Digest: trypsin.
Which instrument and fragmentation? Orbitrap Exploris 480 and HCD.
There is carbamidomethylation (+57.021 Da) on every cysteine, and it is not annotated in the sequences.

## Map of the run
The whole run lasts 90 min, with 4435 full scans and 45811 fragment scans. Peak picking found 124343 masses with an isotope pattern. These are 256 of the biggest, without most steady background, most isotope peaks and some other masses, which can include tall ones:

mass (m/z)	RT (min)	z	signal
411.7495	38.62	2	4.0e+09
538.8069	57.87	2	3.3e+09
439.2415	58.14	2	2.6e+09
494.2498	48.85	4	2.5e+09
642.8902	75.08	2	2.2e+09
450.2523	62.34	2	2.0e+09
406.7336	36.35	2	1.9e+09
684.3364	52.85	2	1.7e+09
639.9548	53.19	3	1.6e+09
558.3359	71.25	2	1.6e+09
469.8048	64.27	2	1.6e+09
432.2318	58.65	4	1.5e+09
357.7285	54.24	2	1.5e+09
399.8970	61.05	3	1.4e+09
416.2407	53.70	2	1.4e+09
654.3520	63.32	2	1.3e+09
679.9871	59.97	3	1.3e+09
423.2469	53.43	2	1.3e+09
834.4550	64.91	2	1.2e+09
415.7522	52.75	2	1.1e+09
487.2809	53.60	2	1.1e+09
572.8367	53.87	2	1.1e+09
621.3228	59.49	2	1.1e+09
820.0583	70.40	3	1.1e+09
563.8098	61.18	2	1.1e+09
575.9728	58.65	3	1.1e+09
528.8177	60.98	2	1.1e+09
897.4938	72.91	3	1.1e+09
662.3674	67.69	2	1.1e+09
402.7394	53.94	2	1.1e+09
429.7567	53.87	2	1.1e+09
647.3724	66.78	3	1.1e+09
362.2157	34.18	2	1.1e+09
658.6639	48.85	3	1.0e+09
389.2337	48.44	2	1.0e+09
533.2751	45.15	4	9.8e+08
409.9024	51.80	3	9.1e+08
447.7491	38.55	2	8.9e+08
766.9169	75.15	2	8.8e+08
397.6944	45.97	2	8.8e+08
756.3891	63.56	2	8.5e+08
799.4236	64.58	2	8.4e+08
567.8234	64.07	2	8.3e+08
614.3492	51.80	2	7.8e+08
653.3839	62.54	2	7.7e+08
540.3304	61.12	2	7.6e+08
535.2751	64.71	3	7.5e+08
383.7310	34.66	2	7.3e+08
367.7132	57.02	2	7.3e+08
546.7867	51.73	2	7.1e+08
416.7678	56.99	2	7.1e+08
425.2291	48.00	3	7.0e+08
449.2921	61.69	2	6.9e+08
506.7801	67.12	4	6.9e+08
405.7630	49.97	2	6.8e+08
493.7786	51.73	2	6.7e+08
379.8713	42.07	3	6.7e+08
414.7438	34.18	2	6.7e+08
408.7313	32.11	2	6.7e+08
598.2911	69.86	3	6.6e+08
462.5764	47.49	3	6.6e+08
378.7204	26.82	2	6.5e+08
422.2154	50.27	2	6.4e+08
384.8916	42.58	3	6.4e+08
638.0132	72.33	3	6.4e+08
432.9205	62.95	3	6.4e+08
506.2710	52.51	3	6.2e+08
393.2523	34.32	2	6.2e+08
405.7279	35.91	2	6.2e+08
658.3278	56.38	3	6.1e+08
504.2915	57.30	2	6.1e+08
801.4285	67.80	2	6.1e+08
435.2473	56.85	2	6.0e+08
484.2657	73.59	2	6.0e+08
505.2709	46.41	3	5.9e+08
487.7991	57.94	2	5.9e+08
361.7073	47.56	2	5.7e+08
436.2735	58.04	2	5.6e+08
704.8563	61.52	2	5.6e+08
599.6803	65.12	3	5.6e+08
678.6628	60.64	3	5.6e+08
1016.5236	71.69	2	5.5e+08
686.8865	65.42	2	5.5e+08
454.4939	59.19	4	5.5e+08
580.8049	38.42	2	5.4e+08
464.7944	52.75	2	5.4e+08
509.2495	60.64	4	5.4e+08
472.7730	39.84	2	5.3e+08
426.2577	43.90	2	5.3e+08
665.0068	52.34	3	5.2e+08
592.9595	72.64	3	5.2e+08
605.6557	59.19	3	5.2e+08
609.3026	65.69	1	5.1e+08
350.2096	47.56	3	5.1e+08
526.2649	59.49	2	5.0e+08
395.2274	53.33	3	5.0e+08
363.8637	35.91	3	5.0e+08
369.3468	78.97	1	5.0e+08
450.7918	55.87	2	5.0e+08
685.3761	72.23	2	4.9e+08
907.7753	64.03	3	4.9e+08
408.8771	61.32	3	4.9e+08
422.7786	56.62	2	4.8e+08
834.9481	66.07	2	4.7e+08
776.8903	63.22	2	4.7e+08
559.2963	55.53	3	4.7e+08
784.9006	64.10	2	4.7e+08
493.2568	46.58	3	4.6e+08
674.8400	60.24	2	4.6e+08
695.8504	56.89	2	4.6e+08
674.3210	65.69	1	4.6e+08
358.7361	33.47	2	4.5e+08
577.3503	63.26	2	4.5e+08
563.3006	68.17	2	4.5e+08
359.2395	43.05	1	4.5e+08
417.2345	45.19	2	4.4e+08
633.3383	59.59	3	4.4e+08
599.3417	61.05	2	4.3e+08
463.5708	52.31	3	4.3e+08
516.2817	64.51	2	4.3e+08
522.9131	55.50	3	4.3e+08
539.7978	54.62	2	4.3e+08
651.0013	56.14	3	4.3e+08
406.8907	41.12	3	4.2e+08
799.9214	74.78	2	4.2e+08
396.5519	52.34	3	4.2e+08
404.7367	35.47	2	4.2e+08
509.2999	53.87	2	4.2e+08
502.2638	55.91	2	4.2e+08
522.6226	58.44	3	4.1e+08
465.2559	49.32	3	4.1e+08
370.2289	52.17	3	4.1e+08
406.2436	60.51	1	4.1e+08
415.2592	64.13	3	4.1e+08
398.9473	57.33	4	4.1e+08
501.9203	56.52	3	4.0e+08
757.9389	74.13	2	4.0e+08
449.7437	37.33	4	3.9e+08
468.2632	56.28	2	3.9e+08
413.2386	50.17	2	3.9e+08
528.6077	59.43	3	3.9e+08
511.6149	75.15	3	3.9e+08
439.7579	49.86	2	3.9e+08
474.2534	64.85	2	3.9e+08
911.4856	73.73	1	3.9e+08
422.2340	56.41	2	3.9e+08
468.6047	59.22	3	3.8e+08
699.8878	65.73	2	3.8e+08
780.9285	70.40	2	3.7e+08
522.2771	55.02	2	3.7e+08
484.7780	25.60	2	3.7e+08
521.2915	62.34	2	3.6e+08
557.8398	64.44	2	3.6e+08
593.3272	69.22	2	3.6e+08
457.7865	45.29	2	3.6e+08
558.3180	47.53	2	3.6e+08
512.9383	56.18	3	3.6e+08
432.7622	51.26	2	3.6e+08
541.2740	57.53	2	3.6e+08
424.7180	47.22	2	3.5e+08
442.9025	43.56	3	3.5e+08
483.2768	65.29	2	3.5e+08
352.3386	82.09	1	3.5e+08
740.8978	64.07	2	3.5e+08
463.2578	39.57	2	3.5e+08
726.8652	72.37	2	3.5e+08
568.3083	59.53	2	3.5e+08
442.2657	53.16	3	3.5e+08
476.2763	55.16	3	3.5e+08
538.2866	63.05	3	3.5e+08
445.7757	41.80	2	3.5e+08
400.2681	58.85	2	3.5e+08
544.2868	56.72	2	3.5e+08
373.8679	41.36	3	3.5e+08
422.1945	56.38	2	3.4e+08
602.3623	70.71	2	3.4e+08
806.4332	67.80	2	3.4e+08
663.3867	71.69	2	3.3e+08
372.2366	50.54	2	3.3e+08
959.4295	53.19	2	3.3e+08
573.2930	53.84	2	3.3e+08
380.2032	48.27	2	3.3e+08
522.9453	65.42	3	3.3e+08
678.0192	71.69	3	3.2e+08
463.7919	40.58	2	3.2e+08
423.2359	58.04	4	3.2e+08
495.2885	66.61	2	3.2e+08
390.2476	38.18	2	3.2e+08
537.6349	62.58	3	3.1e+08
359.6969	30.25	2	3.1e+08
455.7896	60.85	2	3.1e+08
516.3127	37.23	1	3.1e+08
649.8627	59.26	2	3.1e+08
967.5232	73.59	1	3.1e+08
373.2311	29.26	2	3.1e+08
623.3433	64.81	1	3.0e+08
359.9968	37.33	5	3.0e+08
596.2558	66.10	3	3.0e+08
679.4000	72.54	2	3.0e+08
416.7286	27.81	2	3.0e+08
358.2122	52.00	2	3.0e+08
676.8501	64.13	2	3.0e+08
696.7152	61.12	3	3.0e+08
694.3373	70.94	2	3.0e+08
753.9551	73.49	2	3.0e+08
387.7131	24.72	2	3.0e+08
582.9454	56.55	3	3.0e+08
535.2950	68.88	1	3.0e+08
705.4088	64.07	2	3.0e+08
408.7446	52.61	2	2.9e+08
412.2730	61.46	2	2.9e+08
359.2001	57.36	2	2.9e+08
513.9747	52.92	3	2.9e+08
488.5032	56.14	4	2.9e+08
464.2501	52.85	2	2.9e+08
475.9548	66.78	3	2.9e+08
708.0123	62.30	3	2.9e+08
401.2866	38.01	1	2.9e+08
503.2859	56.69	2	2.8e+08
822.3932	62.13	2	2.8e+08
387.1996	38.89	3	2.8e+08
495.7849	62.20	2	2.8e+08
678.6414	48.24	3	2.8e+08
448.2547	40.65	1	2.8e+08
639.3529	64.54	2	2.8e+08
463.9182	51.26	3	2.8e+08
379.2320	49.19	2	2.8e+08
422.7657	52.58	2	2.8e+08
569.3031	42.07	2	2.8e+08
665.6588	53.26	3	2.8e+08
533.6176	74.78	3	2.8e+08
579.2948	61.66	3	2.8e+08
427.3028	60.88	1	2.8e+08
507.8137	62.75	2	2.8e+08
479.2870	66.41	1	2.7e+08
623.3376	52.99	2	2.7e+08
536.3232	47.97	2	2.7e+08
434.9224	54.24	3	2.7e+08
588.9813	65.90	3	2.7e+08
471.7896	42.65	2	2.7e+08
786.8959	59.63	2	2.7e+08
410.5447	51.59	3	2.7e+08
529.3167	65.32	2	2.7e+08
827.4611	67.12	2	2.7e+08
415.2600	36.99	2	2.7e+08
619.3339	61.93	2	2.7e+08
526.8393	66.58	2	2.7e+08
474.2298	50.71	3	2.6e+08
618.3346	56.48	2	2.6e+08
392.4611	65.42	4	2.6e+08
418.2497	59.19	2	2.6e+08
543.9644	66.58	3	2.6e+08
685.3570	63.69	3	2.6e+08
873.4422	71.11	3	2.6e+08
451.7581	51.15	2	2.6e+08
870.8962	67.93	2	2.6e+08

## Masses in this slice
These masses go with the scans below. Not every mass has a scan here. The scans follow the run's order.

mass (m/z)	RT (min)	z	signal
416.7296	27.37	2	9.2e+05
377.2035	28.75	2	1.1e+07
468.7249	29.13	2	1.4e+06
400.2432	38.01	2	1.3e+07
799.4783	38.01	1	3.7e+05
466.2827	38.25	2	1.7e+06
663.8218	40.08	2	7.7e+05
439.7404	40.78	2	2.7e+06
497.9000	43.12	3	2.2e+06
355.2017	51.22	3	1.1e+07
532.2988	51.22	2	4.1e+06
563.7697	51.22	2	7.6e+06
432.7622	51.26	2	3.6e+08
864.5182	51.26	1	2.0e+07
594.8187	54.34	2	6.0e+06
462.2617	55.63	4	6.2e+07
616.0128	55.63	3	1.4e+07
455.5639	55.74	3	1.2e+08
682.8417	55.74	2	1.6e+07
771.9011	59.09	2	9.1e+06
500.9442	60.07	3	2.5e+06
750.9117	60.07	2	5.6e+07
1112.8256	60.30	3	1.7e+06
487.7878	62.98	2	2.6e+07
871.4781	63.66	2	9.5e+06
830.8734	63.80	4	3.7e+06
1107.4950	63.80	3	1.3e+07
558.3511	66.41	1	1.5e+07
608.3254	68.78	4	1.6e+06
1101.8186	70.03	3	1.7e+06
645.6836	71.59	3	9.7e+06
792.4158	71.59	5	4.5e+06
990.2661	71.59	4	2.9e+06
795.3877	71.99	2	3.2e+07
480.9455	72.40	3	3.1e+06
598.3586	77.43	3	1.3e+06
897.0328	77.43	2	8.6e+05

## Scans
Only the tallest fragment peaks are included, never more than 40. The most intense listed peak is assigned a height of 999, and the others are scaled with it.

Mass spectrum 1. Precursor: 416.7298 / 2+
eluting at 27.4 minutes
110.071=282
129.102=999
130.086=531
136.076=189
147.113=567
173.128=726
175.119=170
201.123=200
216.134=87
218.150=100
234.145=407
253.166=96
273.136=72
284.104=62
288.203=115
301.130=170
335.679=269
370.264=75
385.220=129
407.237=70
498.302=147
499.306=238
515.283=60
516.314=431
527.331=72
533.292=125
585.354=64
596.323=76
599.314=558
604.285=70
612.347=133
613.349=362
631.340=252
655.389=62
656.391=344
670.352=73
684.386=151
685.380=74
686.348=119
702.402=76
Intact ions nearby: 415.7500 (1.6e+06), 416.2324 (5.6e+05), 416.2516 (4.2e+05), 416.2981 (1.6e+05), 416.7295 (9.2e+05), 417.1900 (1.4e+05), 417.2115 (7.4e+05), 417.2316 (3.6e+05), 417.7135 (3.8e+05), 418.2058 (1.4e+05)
First choice: LRDVDSK
Confidence: 0.35
Alternatives: anything else - 0.65
Explained peaks:
mz,ion
129.102,y1-H2O
130.086,y1-NH3
147.113,y1
216.134,y2-H2O
234.145,y2
253.166,b2-NH3
273.136,y5-H2O++
385.220,b3
599.314,b5
686.348,b6

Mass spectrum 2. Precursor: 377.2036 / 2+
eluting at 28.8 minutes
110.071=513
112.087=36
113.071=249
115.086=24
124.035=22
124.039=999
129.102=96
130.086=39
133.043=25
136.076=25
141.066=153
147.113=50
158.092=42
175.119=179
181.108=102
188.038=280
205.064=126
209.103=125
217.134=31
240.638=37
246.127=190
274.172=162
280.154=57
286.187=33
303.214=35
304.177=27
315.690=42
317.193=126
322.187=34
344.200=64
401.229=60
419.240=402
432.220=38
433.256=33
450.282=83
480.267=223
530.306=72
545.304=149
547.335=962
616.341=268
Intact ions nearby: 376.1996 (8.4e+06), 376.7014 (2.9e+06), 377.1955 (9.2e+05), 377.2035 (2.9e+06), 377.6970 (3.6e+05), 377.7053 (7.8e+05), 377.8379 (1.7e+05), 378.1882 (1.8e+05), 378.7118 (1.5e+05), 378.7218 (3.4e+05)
First choice: HALDAAR
Confidence: 0.99
Explained peaks:
mz,ion
110.071,H immonium
112.087,R-NH3 immonium
158.092,y1-NH3
175.119,y1
181.108,a2
209.103,b2
304.177,b3-H2O
317.193,y3
322.187,b3
432.220,y4
545.304,y5
616.341,y6

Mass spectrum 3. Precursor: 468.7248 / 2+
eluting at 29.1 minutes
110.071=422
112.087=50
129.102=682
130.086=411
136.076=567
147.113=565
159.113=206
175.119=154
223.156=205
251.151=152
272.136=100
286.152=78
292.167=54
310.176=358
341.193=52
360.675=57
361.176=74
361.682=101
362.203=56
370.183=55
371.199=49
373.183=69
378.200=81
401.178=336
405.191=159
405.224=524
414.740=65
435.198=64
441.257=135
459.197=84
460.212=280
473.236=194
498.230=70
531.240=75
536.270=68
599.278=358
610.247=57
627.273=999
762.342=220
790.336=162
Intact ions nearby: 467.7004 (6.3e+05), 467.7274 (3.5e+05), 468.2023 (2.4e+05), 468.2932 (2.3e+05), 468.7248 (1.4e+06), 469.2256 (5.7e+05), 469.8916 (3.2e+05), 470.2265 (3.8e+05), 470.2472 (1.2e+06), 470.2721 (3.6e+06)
First choice: RDEPEYK
Confidence: 0.99
Explained peaks:
mz,ion
112.087,R-NH3 immonium
129.102,y1-H2O
130.086,y1-NH3
136.076,Y immonium
147.113,y1
272.136,b2
292.167,y2-H2O
310.176,y2
373.183,a3
401.178,b3
460.212,prec-NH3++
498.230,b4
536.270,y4
599.278,a5
610.247,b5-NH3
627.273,b5
762.342,a6
790.336,b6

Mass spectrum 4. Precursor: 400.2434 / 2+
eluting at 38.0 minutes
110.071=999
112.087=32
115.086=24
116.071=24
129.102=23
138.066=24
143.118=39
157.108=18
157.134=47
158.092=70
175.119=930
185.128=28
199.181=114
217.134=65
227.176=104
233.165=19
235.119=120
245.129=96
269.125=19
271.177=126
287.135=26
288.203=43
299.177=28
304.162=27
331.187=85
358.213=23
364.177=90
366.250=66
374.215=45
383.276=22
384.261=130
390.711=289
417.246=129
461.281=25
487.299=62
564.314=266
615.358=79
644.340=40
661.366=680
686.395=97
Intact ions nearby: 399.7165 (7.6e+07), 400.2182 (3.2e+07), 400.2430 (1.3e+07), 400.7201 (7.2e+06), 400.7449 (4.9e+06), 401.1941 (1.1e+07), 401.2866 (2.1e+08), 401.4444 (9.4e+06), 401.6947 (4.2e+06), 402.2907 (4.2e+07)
First choice: IAQLAQR
Confidence: 0.85
Alternatives: anything else - 0.15
Explained peaks:
mz,ion
112.087,R-NH3 immonium
157.108,y1-H2O
157.134,a2
158.092,y1-NH3
175.119,y1
185.128,b2
374.215,y3
487.299,y4
615.358,y5
686.395,y6

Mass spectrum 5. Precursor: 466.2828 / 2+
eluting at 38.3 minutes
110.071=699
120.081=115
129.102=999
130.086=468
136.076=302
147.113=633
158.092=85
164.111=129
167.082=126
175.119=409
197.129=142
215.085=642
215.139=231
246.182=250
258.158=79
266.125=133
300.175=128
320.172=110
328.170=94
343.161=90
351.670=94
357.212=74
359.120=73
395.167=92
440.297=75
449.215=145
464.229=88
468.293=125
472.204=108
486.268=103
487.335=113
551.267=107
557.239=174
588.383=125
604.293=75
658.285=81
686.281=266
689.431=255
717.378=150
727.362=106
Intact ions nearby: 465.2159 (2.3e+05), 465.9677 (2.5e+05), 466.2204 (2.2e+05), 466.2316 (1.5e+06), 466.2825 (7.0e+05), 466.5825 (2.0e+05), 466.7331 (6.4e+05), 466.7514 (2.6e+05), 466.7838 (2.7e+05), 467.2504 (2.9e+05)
First choice: ELTTAIKR
Confidence: 0.90
Explained peaks:
mz,ion
158.092,y1-NH3
175.119,y1
215.139,a2
487.335,y4
588.383,y5
689.431,y6

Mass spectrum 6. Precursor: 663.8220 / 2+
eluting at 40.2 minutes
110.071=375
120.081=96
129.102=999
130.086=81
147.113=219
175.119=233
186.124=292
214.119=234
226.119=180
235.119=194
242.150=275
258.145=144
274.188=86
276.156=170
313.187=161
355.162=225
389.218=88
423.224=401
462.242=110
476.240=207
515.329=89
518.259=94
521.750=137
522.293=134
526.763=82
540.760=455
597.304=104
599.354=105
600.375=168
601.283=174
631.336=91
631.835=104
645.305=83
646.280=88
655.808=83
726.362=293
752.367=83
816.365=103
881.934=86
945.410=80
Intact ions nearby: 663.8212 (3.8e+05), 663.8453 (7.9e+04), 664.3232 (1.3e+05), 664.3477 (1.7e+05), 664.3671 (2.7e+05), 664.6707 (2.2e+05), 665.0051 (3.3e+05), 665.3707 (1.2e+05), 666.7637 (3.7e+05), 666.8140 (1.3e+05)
First choice: KVM(+15.99)VDHPQEID
Confidence: 0.70
Alternatives: anything else - 0.30
Explained peaks:
mz,ion
110.071,H immonium
355.162,PQE internal
476.240,b8++
540.760,b9++
597.304,b10++
601.283,y5
726.362,b6

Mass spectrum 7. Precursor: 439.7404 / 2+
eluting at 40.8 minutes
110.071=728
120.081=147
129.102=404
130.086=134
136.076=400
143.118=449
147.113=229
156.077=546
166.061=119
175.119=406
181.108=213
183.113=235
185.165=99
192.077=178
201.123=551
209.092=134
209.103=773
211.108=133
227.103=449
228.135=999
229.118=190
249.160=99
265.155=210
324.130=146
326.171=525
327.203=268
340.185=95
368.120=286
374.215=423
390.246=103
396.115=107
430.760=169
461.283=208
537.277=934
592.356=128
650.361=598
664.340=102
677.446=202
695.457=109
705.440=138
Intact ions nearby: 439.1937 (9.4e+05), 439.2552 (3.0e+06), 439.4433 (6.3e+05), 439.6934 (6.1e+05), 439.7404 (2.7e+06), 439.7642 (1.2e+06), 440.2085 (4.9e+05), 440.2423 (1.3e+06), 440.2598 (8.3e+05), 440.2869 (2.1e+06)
First choice: EVIYAQR
Confidence: 0.90
Explained peaks:
mz,ion
136.076,Y immonium
175.119,y1
201.123,a2
211.108,b2-H2O
229.118,b2
374.215,y3
537.277,y4
650.361,y5

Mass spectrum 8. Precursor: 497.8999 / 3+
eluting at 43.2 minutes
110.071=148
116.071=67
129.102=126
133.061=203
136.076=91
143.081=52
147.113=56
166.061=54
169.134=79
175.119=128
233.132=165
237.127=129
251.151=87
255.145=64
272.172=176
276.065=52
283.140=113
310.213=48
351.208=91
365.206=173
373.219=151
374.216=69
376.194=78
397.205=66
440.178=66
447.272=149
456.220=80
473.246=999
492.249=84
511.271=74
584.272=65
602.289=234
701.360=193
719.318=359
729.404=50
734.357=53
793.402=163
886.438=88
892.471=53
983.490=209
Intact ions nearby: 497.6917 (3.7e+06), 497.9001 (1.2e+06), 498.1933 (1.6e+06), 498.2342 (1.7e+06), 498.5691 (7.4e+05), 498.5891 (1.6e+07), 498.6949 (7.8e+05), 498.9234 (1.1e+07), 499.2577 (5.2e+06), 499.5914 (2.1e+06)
First choice: STYDYKDEETLK
Confidence: 0.60
Alternatives: anything else - 0.40
Explained peaks:
mz,ion
129.102,y1-H2O
136.076,Y immonium
147.113,y1
734.357,y6

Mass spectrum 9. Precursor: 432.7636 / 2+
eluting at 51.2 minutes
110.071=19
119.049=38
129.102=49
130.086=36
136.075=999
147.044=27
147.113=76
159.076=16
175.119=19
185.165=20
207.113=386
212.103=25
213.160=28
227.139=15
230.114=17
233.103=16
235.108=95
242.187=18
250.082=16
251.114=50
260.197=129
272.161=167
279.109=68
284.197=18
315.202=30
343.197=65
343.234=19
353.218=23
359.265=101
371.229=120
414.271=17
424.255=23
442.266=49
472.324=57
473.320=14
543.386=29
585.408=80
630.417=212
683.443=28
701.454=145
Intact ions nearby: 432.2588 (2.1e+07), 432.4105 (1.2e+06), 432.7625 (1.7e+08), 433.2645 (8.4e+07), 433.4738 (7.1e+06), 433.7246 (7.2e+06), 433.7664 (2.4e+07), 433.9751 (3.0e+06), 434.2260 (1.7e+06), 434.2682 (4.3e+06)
First choice: YASAIVLK
Confidence: 0.99
Explained peaks:
mz,ion
129.102,y1-H2O
130.086,y1-NH3
136.075,Y immonium
147.113,y1
159.076,AS internal
185.165,IV-CO internal
207.113,a2
212.103,ASA-H2O internal
213.160,IV internal
230.114,ASA internal
235.108,b2
242.187,y2-H2O
260.197,y2
272.161,SAI internal
284.197,AIV internal
343.197,ASAI internal
359.265,y3
371.229,SAIV internal
543.386,y5
630.417,y6
683.443,y7-H2O
701.454,y7

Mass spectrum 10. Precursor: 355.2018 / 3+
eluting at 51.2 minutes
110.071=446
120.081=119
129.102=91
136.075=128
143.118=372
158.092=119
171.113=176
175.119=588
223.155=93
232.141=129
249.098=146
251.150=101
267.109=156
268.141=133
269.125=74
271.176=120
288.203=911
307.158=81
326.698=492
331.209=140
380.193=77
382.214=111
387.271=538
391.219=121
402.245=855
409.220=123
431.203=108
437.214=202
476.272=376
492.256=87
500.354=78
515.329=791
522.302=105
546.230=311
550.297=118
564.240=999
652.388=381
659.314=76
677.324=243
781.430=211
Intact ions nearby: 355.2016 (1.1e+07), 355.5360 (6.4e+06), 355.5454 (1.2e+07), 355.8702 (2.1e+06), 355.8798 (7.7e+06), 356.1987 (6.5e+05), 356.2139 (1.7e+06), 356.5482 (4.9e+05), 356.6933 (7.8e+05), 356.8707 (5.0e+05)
First choice: ERYDLVLR
Confidence: 0.50
Alternatives: ERYDLVIR - 0.50
Explained peaks for the leading candidate:
mz,ion
136.075,Y immonium
158.092,y1-NH3
175.119,y1
268.141,b2-H2O
269.125,b2-NH3
271.176,y2-NH3
288.203,y2
387.271,y3
431.203,b3-H2O
500.354,y4
546.230,b4-H2O
564.240,b4
659.314,b5-H2O
677.324,b5
Likely interfering peptide: IGLEHIAVGR, 3+, precursor 355.55. Ions: b2 171.113, y2 232.141, y3 331.209, y4 402.245, y5 515.329, b5 550.297, y6 652.388, y7 781.430

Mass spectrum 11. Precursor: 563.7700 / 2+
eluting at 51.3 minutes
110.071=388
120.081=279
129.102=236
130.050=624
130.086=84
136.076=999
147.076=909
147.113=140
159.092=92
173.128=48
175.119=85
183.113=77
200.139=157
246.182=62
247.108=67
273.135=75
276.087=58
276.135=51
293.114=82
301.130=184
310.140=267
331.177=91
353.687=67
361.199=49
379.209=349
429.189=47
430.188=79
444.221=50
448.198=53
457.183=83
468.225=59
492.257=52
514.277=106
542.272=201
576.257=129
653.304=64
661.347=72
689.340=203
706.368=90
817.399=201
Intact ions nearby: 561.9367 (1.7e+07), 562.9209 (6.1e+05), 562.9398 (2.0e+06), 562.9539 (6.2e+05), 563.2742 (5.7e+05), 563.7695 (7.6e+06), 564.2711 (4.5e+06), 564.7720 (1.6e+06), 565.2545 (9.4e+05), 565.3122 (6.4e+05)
First choice: LQHYFQYQ
Confidence: 0.98
Explained peaks:
mz,ion
110.071,H immonium
120.081,F immonium
130.050,y1-NH3
136.076,Y immonium
147.076,y1
273.135,HY-CO internal
276.135,FQ internal
293.114,y2-NH3
301.130,HY internal
310.140,y2
361.199,b3-H2O
379.209,b3
429.189,QHY internal
448.198,HYF internal
514.277,a4
542.272,b4
576.257,QHYF internal
661.347,a5
689.340,b5
817.399,b6

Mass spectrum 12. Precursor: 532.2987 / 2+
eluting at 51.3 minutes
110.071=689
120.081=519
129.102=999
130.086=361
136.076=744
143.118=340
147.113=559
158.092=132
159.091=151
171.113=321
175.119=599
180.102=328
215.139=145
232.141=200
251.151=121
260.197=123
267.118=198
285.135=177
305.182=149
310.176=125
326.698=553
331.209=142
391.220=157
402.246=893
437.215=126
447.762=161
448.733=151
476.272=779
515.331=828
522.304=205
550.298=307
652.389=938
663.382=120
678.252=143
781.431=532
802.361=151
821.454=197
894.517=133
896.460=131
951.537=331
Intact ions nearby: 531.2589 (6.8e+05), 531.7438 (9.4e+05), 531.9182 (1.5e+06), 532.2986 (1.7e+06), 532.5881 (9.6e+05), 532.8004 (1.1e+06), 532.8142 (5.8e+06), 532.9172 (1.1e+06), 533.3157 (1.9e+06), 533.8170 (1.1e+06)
First choice: ERYDLVLR
Confidence: 0.25
Alternatives: ERYDLVIR - 0.25; KNEERFIK - 0.15; anything else - 0.35
Explained peaks for the leading candidate:
mz,ion
136.076,Y immonium
158.092,y1-NH3
175.119,y1

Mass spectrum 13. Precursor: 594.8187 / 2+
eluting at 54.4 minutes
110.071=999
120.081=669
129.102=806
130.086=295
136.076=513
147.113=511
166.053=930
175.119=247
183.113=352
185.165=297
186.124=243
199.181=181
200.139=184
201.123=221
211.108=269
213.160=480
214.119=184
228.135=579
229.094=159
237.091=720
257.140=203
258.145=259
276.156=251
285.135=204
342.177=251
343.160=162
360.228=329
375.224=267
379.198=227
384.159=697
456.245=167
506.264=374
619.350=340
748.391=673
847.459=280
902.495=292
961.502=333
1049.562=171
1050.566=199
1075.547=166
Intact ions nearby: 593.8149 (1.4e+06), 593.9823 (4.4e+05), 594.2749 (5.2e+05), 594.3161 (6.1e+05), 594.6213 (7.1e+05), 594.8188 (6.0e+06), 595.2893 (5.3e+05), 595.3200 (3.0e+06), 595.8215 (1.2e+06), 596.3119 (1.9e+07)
First choice: LNNVEIMVEK
Confidence: 0.99
Explained peaks:
mz,ion
129.102,y1-H2O
130.086,y1-NH3
147.113,y1
200.139,a2
211.108,b2-NH3
228.135,b2
258.145,y2-H2O
276.156,y2
342.177,b3
343.160,NVE internal
375.224,y3
456.245,NVEI internal
506.264,y4
619.350,y5
748.391,y6
847.459,y7
961.502,y8
1075.547,y9

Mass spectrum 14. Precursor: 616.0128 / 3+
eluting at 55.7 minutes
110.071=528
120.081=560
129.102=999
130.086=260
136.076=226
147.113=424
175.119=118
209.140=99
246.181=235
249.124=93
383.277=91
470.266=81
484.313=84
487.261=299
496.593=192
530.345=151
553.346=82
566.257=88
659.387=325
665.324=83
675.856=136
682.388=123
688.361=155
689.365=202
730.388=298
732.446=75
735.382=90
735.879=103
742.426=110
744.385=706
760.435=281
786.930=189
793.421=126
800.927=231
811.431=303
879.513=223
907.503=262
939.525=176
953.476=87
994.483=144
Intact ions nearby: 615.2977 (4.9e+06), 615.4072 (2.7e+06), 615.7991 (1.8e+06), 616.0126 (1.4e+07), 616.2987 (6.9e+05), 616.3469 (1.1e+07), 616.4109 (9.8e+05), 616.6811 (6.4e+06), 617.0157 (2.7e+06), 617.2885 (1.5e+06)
First choice: RLLFETFKEEGHLVK
Confidence: 0.99
Explained peaks:
mz,ion
110.071,H immonium
120.081,F immonium
129.102,y1-H2O
130.086,y1-NH3
147.113,y1
246.181,y2
249.124,TF internal
383.277,b3
470.266,y8++
530.345,b4
553.346,y5
659.387,b5
675.856,b11++
682.388,y6
735.382,b12-H2O++
735.879,b12-NH3++
742.426,b6-H2O
744.385,b12++
760.435,b6
793.421,y7-H2O
800.927,b13++
811.431,y7
879.513,a7
907.503,b7
939.525,y8

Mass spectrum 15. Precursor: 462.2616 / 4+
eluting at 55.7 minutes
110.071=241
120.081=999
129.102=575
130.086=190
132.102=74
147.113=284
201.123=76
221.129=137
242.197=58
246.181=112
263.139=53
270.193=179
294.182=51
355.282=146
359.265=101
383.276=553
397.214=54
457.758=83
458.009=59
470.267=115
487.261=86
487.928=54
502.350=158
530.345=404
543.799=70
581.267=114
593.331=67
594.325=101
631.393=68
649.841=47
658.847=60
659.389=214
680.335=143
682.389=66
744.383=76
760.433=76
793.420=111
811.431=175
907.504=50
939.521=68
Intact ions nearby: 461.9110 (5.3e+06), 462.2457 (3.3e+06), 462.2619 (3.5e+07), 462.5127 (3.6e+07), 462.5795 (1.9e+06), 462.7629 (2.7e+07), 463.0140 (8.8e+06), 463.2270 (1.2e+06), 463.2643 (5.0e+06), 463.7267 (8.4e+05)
The same neutral mass as scan 14, in a different charge state and at about the same time. Shared peaks include scan 14's b7, b12++, y1, y2, y6, y7, y8 and y8++.
First choice: RLLFETFKEEGHLVK
Confidence: 0.99
Explained peaks:
mz,ion
110.071,H immonium
120.081,F immonium
129.102,y1-H2O
130.086,y1-NH3
147.113,y1
242.197,a2
246.181,y2
270.193,b2
355.282,a3
359.265,y3
383.276,b3
397.214,y7-H2O++
457.758,prec-H2O++++
458.009,prec-NH3++++
470.267,y8++
502.350,a4
530.345,b4
543.799,y9++
594.325,y10++
631.393,a5
649.841,y11-H2O++
658.847,y11++
659.389,b5
682.389,y6
744.383,b12++
760.433,b6
793.420,y7-H2O
811.431,y7
907.504,b7
939.521,y8

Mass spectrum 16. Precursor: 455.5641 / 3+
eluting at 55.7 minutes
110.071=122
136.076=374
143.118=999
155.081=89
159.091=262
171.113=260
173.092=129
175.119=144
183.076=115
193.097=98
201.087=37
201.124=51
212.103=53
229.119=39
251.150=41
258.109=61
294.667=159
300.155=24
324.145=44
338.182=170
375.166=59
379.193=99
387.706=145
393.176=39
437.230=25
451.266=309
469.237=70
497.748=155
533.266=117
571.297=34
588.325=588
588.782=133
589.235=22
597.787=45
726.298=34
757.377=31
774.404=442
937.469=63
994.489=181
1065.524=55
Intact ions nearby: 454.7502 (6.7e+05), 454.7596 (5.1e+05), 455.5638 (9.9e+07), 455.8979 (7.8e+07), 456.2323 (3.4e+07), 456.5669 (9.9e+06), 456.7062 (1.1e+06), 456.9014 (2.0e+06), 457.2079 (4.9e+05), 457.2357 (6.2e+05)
First choice: AVEAGYWHLYR
Confidence: 0.99
Explained peaks:
mz,ion
110.071,H immonium
136.076,Y immonium
143.118,a2
159.091,W immonium
171.113,b2
173.092,EA-CO internal
175.119,y1
183.076,EA-H2O internal
201.087,EA internal
201.124,VE-CO internal
229.119,VE internal
251.150,HL internal
258.109,EAG internal
294.667,y4++
300.155,b3
324.145,WH internal
338.182,y2
379.193,y5-NH3++
387.706,y5++
437.230,WHL internal
451.266,y3
469.237,y6++
497.748,y7++
533.266,y8++
571.297,y4-NH3
588.325,y4
588.782,y9-H2O++
597.787,y9++
757.377,y5-NH3
774.404,y5
937.469,y6
994.489,y7
1065.524,y8

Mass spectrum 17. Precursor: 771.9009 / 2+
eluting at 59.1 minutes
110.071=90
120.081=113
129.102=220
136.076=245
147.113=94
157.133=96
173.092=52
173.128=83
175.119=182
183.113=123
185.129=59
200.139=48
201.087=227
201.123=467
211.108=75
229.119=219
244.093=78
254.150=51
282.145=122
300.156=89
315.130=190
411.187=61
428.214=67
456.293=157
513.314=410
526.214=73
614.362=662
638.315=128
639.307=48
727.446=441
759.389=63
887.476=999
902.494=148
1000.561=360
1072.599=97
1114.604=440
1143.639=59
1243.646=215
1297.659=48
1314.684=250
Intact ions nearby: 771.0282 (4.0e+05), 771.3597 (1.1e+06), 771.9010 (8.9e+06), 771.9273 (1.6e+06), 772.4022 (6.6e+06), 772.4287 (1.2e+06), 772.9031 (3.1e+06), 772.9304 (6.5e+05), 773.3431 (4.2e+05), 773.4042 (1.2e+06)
First choice: EVAENLCITGPALR
Confidence: 0.99
Explained peaks:
mz,ion
157.133,AL-CO internal
173.092,AE-CO internal
175.119,y1
185.129,AL internal
201.087,AE internal
201.123,a2
211.108,b2-H2O
229.119,b2
244.093,EN internal
282.145,b3-H2O
300.156,b3
315.130,AEN internal
411.187,b4-H2O
428.214,AENL internal
456.293,y4
513.314,y5
526.214,b5-NH3
614.362,y6
638.315,b6-H2O
727.446,y7
887.476,y8
1000.561,y9
1114.604,y10
1243.646,y11
1297.659,y12-NH3
1314.684,y12

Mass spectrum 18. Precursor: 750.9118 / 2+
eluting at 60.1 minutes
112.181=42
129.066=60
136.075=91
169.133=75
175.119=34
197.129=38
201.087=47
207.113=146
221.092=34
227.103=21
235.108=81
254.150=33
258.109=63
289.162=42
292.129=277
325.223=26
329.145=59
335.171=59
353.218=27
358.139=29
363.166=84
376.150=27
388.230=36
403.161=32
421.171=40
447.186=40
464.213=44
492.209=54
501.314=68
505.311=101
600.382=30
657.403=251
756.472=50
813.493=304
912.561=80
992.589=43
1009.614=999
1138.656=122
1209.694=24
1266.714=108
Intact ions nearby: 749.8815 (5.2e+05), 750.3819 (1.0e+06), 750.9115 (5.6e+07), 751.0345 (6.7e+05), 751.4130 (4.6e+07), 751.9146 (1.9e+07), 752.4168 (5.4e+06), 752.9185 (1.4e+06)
First choice: AYGAEPVGVGVLVNR
Confidence: 0.99
Explained peaks:
mz,ion
129.066,GA internal
136.075,Y immonium
169.133,PV-CO internal
175.119,y1
197.129,PV internal
201.087,AE internal
207.113,a2
221.092,YG internal
227.103,EP internal
235.108,b2
254.150,PVG internal
258.109,GAE internal
289.162,y2
292.129,b3
335.171,a4
353.218,PVGV internal
363.166,b4
388.230,y3
421.171,YGAE internal
464.213,a5
492.209,b5
501.314,y4
505.311,y10++
600.382,y5
657.403,y6
756.472,y7
813.493,y8
912.561,y9
992.589,y10-NH3
1009.614,y10
1138.656,y11
1209.694,y12
1266.714,y13

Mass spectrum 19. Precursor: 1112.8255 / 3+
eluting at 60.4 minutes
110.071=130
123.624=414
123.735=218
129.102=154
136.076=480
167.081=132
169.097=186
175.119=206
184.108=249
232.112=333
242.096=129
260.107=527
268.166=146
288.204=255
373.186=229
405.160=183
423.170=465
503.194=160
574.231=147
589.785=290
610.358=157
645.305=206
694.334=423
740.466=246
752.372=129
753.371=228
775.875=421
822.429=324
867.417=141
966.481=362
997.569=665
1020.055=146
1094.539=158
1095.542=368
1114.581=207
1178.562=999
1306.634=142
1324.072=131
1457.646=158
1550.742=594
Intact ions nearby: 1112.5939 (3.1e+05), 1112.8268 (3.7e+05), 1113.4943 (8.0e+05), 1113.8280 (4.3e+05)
First choice: QMYPAVCASCGVDTM(+15.99)VPFQPSGDKPVYCR
Confidence: 0.90
Explained peaks:
mz,ion
136.076,Y immonium
169.097,PA internal
175.119,y1
232.112,a2
242.096,b2-H2O
260.107,b2
268.166,PAV internal
373.186,PFQ internal
405.160,b3-H2O
423.170,b3
503.194,b4-NH3
574.231,b5-NH3
589.785,y10++
645.305,y11-NH3++
694.334,y5
775.875,y13++
822.429,y6
1178.562,y10
1324.072,y23++
1457.646,y26++
1550.742,y13

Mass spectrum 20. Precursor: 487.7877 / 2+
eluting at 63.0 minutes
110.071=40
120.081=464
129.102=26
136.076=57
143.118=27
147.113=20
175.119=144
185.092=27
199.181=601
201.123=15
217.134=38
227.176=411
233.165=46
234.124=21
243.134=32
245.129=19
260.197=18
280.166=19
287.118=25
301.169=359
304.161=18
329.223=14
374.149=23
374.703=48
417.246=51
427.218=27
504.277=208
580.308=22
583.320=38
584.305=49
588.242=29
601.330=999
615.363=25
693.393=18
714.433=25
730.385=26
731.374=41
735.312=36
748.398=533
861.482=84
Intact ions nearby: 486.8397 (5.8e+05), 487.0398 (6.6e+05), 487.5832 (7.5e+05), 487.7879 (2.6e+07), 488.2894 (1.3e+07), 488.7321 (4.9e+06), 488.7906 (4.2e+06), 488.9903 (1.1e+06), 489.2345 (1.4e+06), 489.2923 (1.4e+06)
First choice: LLFPSIER
Confidence: 0.99
Explained peaks:
mz,ion
120.081,F immonium
175.119,y1
185.092,PS internal
199.181,a2
201.123,SI internal
217.134,FP-CO internal
227.176,b2
243.134,IE internal
245.129,FP internal
301.169,y5++
304.161,y2
374.703,y6++
417.246,y3
427.218,PSIE internal
504.277,y4
583.320,y5-H2O
584.305,y5-NH3
601.330,y5
730.385,y6-H2O
731.374,y6-NH3
748.398,y6
861.482,y7

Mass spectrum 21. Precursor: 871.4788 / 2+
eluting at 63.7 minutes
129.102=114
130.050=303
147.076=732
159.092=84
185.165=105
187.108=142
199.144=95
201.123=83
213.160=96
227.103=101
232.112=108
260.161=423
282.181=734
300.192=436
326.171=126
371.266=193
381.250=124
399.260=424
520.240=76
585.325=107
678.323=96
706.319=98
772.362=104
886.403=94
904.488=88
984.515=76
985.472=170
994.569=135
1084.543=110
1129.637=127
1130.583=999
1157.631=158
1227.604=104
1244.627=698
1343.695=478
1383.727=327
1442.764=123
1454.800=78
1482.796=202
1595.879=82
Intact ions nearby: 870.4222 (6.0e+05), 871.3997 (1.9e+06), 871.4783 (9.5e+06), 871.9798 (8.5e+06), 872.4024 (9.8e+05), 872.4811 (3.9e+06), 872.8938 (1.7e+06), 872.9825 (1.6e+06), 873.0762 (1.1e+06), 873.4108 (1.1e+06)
First choice: VSIVVNPERYPEVLQ
Confidence: 0.99
Explained peaks:
mz,ion
130.050,y1-NH3
147.076,y1
185.165,IV-CO internal
187.108,b2
199.144,VV internal
201.123,SI internal
213.160,IV internal
227.103,PE internal
260.161,y2
282.181,b3-H2O
300.192,b3
326.171,PEV internal
371.266,a4
381.250,b4-H2O
399.260,b4
585.325,y5
772.362,PERYPE internal
904.488,y7
994.569,b9
1129.637,a10
1130.583,y9
1157.631,b10
1227.604,y10-NH3
1244.627,y10
1343.695,y11
1383.727,b12
1442.764,y12
1454.800,a13
1482.796,b13
1595.879,b14

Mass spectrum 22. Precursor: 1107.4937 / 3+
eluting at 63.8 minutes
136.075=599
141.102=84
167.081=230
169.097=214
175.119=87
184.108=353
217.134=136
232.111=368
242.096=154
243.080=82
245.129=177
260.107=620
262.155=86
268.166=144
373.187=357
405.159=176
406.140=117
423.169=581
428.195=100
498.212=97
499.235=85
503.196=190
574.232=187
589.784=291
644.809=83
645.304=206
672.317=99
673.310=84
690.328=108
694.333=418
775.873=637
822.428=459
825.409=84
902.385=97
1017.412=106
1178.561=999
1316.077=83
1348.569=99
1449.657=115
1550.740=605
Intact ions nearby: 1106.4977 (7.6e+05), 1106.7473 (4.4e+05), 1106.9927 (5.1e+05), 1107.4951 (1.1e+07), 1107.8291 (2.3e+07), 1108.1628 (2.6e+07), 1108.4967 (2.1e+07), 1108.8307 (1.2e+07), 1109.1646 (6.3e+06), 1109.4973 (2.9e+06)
Relative to scan 19, this peptide measures about 16.00 Da lighter. Recurring here: that scan's b3, y1, y5, y6, y10, y10++, y13 and y13++. Shifted by that mass, divided by the ion's charge: that scan's y23++ to 1316.077, y26++ to 1449.657.
First choice: QMYPAVCASCGVDTMVPFQPSGDKPVYCR
Confidence: 0.90
Explained peaks:
mz,ion
136.075,Y immonium
141.102,PA-CO internal
169.097,PA internal
175.119,y1
217.134,PF-CO internal
232.111,a2
242.096,b2-H2O
243.080,b2-NH3
245.129,PF internal
260.107,b2
268.166,PAV internal
373.187,PFQ internal
405.159,b3-H2O
406.140,b3-NH3
423.169,b3
428.195,PAVC internal
498.212,y3
499.235,PAVCA internal
503.196,b4-NH3
574.232,b5-NH3
589.784,y10++
644.809,y11-H2O++
645.304,y11-NH3++
672.317,b6-H2O
690.328,b6
694.333,y5
775.873,y13++
822.428,y6
825.409,y14++
1178.561,y10
1316.077,y23++
1449.657,y26++
1550.740,y13

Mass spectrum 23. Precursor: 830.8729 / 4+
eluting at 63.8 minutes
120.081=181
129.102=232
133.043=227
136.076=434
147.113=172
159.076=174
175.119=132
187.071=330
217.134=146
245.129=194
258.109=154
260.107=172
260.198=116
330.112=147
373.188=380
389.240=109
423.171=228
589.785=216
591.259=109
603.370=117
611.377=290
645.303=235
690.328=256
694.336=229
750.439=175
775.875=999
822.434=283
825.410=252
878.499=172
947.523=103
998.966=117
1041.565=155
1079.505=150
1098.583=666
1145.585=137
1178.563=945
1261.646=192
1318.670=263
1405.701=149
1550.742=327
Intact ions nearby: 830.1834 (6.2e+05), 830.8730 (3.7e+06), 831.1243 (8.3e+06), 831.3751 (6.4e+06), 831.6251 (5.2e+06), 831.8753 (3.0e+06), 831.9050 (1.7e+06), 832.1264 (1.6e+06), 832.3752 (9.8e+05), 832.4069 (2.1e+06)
Same neutral mass as scan 22, at another charge and at about the same time. Shared peaks include scan 22's y1, y5, y6, y10, y10++, y13, y13++ and y14++.
First choice: QMYPAVCASCGVDTMVPFQPSGDKPVYCR
Confidence: 0.90
Explained peaks:
mz,ion
120.081,F immonium
133.043,C(cam) immonium
136.076,Y immonium
159.076,AS internal
175.119,y1
217.134,PF-CO internal
245.129,PF internal
260.107,b2
373.188,PFQ internal
423.171,b3
589.785,y10++
591.259,b5
645.303,y11-NH3++
690.328,b6
694.336,y5
775.875,y13++
822.434,y6
825.410,y14++
998.966,y17++
1178.563,y10
1550.742,y13

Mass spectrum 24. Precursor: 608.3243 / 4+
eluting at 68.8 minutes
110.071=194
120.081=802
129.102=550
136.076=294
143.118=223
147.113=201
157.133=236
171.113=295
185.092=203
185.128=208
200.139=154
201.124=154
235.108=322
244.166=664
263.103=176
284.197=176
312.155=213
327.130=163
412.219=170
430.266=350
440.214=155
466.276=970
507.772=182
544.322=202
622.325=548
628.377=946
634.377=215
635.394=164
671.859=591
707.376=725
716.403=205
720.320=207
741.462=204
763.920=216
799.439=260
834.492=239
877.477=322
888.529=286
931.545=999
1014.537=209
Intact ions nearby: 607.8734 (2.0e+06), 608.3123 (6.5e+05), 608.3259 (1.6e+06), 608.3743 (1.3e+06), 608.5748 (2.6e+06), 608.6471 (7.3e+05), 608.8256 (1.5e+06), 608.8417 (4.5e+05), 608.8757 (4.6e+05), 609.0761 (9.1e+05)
First choice: ETNIDFLAIAVGTAHGVYKGEPK
Confidence: 0.90
Explained peaks:
mz,ion
110.071,H immonium
120.081,F immonium
129.102,y1-H2O
136.076,Y immonium
143.118,AV-CO internal
147.113,y1
157.133,LA-CO internal
171.113,AV internal
185.128,LA internal
235.108,DF-CO internal
244.166,y2
263.103,DF internal
284.197,IAV internal
327.130,b3-H2O
412.219,y4-H2O
440.214,b4-H2O
507.772,y9++
622.325,y12++
671.859,y13++
707.376,y14++
720.320,b6
763.920,y15++
799.439,y16++
877.477,y8
1014.537,y9

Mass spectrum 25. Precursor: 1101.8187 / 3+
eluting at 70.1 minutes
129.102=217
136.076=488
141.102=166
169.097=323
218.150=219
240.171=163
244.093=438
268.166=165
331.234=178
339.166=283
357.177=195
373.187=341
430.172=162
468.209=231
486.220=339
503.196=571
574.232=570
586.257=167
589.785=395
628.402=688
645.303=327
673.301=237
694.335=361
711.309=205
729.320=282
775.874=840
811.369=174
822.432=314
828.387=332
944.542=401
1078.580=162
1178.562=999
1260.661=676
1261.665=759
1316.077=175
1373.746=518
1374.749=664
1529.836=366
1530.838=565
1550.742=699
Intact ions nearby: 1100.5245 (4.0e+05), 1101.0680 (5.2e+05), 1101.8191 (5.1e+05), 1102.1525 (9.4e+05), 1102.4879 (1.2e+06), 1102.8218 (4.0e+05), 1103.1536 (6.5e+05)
Against scan 22, the neutral mass is about 17.03 Da lighter. The peaks in common include that scan's y5, y6, y10, y10++, y13, y13++ and y23++. Moved by the same mass: that scan's b6 to 673.301.
First choice: (-17.03)-QMYPAVCASCGVDTMVPFQPSGDKPVYCR
Confidence: 0.90
Explained peaks:
mz,ion
136.076,Y immonium
268.166,PAV internal
373.187,PFQ internal
503.196,b4
574.232,b5
589.785,y10++
645.303,y11-NH3++
673.301,b6
694.335,y5
775.874,y13++
822.432,y6
1178.562,y10
1316.077,y23++
1550.742,y13

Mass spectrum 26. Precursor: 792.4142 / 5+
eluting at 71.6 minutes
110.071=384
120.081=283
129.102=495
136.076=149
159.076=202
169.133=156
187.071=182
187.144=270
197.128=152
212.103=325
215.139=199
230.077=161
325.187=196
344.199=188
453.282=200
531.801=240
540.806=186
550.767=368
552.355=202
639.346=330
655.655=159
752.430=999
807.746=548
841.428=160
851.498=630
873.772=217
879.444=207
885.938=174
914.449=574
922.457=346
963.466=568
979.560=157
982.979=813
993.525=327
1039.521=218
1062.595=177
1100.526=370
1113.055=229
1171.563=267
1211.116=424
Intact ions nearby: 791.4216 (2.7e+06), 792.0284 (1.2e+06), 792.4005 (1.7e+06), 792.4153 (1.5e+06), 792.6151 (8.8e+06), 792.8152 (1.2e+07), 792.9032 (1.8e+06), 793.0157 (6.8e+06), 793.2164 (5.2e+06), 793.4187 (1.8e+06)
First choice: DAIKPNLVQTLENTPVFIHGGPFANIAHGCNSVVATR
Confidence: 0.99
Explained peaks:
mz,ion
110.071,H immonium
120.081,F immonium
159.076,a2
169.133,PV-CO internal
187.071,b2
187.144,TL-CO internal
197.128,PV internal
212.103,PN internal
215.139,TL internal
325.187,PNL internal
344.199,PVF internal
453.282,IKPN internal
531.801,b10-H2O++
540.806,b10++
550.767,y10++
639.346,b6
655.655,y19+++
752.430,b7
807.746,y23+++
841.428,y24+++
851.498,b8
879.444,y25+++
885.938,y17++
914.449,y18++
922.457,y26+++
963.466,y9
979.560,b9
982.979,y19++
1039.521,y20++
1062.595,b10-H2O
1100.526,y10
1113.055,y21++
1171.563,y11
1211.116,y23++

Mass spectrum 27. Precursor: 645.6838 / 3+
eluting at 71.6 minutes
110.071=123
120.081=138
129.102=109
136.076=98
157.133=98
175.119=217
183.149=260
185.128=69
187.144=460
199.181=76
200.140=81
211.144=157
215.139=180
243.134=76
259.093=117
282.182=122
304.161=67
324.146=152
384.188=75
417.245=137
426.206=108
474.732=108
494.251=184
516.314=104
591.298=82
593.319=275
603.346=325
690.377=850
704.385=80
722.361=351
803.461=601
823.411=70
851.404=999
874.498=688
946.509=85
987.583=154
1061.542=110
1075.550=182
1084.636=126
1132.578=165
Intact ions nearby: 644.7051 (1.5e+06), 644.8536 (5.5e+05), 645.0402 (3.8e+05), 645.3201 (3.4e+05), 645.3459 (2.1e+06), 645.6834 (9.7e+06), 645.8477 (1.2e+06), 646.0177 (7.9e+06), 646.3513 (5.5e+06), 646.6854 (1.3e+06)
First choice: HWGLVEEPLALSSVLER
Confidence: 0.99
Explained peaks:
mz,ion
110.071,H immonium
157.133,LA-CO internal
175.119,y1
183.149,PL-CO internal
185.128,LA internal
211.144,PL internal
215.139,LE-CO internal
243.134,LE internal
259.093,EE internal
282.182,PLA internal
304.161,y2
324.146,b2
417.245,y3
426.206,b7++
474.732,b8++
494.251,b4
516.314,y4
593.319,b5
603.346,y5
690.377,y6
722.361,b6
803.461,y7
823.411,a7
851.404,b7
874.498,y8
987.583,y9
1061.542,b9
1084.636,y10
1132.578,b10

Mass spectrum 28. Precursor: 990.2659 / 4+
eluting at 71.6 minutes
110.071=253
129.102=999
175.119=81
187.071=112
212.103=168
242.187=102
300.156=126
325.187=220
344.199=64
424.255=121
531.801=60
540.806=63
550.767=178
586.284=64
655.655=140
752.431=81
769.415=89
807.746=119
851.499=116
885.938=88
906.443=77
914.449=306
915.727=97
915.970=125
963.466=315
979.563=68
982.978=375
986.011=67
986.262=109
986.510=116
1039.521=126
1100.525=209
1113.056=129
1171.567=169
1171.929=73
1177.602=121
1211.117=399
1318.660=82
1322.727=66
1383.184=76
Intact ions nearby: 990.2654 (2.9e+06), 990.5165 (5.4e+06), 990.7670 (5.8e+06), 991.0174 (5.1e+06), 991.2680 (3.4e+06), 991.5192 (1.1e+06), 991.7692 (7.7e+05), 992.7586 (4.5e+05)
Same neutral mass as scan 26, at another charge and at about the same time. The peaks in common include scan 26's y17++, y18++, y19++, y19+++, y20++, y21++, y23++ and y23+++.
First choice: DAIKPNLVQTLENTPVFIHGGPFANIAHGCNSVVATR
Confidence: 0.99
Explained peaks:
mz,ion
110.071,H immonium
175.119,y1
187.071,b2
212.103,PN internal
242.187,IK internal
300.156,b3
325.187,PNL internal
344.199,PVF internal
424.255,PNLV internal
531.801,b10-H2O++
540.806,b10++
550.767,y10++
586.284,y11++
655.655,y19+++
752.431,b7
769.415,b14++
807.746,y23+++
851.499,b8
885.938,y17++
906.443,y8
914.449,y18++
963.466,y9
979.563,b9
982.978,y19++
986.011,prec-NH3++++
986.262,prec-NH3++++ 13C
986.510,prec-NH3++++ 13C2
1039.521,y20++
1100.525,y10
1113.056,y21++
1171.567,y11
1177.602,y33+++
1211.117,y23++
1318.660,y25++
1322.727,b12
1383.184,y26++

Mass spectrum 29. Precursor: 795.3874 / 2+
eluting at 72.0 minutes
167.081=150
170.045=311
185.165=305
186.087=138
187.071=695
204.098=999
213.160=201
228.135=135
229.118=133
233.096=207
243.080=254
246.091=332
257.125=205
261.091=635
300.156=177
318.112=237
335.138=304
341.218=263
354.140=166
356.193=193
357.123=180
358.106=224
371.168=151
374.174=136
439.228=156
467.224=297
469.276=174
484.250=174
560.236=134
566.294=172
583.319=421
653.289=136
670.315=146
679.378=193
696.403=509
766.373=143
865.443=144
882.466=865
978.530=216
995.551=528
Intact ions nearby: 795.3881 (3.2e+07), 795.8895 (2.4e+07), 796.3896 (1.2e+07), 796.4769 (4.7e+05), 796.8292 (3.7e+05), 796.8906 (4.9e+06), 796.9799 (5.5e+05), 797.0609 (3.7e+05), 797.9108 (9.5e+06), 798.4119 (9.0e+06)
First choice: LVQQNIADLMEMNA
Confidence: 0.99
Explained peaks:
mz,ion
185.165,a2
186.087,y2-H2O
187.071,y2-NH3
204.098,y2
213.160,b2
228.135,VQ internal
229.118,DL internal
233.096,ME-CO internal
243.080,ME-H2O internal
246.091,MN internal
257.125,QQ internal
261.091,ME internal
300.156,IAD internal
318.112,y3-NH3
335.138,y3
341.218,b3
356.193,VQQ internal
371.168,QQN internal
374.174,LME internal
469.276,b4
484.250,QQNI internal
566.294,b5-NH3
583.319,b5
679.378,b6-NH3
696.403,b6
865.443,b8-NH3
882.466,b8
978.530,b9-NH3
995.551,b9

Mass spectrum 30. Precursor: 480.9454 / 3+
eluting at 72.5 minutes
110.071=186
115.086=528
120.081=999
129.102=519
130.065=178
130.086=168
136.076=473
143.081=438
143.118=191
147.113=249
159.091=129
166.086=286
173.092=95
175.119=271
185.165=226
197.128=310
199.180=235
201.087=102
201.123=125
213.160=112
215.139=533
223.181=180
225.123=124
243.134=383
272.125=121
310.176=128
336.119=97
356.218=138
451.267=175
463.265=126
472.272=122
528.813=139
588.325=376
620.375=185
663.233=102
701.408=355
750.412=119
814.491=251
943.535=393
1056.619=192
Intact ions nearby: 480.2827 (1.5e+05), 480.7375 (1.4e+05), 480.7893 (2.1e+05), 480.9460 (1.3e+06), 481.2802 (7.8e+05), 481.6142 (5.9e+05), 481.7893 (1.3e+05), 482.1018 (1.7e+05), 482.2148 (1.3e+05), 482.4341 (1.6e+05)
First choice: AAEIIEILHYLR
Confidence: 0.99
Explained peaks:
mz,ion
110.071,H immonium
115.086,a2
136.076,Y immonium
143.081,b2
173.092,AE-CO internal
175.119,y1
201.087,AE internal
215.139,EI-CO internal
225.123,EI-H2O internal
243.134,EI internal
272.125,b3
356.218,EII internal
451.267,y3
463.265,y7-H2O++
472.272,y7++
528.813,y8++
588.325,y4
701.408,y5
814.491,y6
943.535,y7
1056.619,y8

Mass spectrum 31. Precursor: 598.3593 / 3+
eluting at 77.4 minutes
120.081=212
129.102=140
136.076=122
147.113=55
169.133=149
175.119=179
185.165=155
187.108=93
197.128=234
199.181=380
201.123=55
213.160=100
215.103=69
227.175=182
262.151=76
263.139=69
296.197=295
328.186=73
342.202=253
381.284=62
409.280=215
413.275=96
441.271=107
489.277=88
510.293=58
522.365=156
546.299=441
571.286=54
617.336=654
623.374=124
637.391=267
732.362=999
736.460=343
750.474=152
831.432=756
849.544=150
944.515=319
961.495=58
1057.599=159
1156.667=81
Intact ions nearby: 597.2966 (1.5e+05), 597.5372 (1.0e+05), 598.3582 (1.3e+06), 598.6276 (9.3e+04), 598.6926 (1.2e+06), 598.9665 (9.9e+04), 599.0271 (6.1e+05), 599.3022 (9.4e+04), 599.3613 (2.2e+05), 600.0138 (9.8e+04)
First choice: LLDVPVVLIVDAGNLSR
Confidence: 0.90
Explained peaks:
mz,ion
169.133,VP-CO internal
175.119,y1
185.165,VL-CO internal
187.108,DV-CO internal
197.128,VP internal
199.181,a2
201.123,LS internal
213.160,VL internal
215.103,DV internal
227.175,b2
262.151,y2
296.197,VPV internal
328.186,LDV internal
342.202,b3
409.280,PVVL internal
413.275,a4
441.271,b4
489.277,y4
522.365,PVVLI internal
546.299,y5
617.336,y6
637.391,b6
732.362,y7
736.460,b7
831.432,y8
849.544,b8
944.515,y9
1057.599,y10
1156.667,y11

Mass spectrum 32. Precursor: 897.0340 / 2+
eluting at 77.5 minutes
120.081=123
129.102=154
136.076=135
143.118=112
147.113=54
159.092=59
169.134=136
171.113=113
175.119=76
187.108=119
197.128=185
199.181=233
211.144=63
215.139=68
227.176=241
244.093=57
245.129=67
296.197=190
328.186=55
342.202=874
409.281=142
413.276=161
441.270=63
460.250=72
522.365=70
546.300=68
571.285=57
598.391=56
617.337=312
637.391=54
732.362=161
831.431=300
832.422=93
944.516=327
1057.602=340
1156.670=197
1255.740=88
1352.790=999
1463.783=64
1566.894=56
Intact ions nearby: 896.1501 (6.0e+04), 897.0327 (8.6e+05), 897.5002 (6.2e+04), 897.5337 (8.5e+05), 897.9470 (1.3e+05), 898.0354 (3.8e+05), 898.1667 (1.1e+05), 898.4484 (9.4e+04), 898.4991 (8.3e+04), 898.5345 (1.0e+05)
Same neutral mass as scan 31, in a different charge state and at about the same time. Shared peaks include that scan's y1, y5, y6, y7, y8, y9, y10 and y11.
First choice: LLDVPVVLIVDAGNLSR
Confidence: 0.99
Explained peaks:
mz,ion
169.134,VP-CO internal
175.119,y1
197.128,VP internal
199.181,a2
227.176,b2
244.093,DAG internal
296.197,VPV internal
328.186,LDV internal
342.202,b3
409.281,PVVL internal
413.276,a4
441.270,b4
522.365,PVVLI internal
546.300,y5
617.337,y6
637.391,b6
732.362,y7
831.431,y8
944.516,y9
1057.602,y10
1156.670,y11
1255.740,y12
1352.790,y13
1566.894,y15

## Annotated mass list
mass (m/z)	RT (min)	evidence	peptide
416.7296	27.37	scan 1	LRDVDSK (only a guess)
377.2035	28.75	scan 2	HALDAAR
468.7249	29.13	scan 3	RDEPEYK
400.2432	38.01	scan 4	IAQLAQR
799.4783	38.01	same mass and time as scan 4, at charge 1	IAQLAQR
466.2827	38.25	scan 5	ELTTAIKR
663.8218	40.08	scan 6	KVM(+15.99)VDHPQEID (uncertain)
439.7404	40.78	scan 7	EVIYAQR
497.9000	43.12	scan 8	STYDYKDEETLK (uncertain)
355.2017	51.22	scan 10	ERYDLVLR (I or L uncertain)
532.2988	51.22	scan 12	ERYDLVLR (only a guess)
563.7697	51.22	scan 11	LQHYFQYQ
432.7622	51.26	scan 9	YASAIVLK
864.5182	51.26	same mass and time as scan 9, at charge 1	YASAIVLK
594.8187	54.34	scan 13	LNNVEIMVEK
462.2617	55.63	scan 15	RLLFETFKEEGHLVK
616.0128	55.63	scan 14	RLLFETFKEEGHLVK
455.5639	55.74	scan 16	AVEAGYWHLYR
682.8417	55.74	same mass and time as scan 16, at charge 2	AVEAGYWHLYR
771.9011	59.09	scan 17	EVAENLCITGPALR
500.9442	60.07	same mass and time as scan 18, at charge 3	AYGAEPVGVGVLVNR
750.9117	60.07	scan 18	AYGAEPVGVGVLVNR
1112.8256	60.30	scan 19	QMYPAVCASCGVDTM(+15.99)VPFQPSGDKPVYCR
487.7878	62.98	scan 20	LLFPSIER
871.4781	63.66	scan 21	VSIVVNPERYPEVLQ
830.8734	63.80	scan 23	QMYPAVCASCGVDTMVPFQPSGDKPVYCR
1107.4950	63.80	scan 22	QMYPAVCASCGVDTMVPFQPSGDKPVYCR
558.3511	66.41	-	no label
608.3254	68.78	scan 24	ETNIDFLAIAVGTAHGVYKGEPK
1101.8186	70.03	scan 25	(-17.03)-QMYPAVCASCGVDTMVPFQPSGDKPVYCR
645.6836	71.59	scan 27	HWGLVEEPLALSSVLER
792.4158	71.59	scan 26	DAIKPNLVQTLENTPVFIHGGPFANIAHGCNSVVATR
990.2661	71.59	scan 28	DAIKPNLVQTLENTPVFIHGGPFANIAHGCNSVVATR
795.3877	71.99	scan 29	LVQQNIADLMEMNA
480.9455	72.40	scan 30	AAEIIEILHYLR
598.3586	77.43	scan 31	LLDVPVVLIVDAGNLSR
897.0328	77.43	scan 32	LLDVPVVLIVDAGNLSR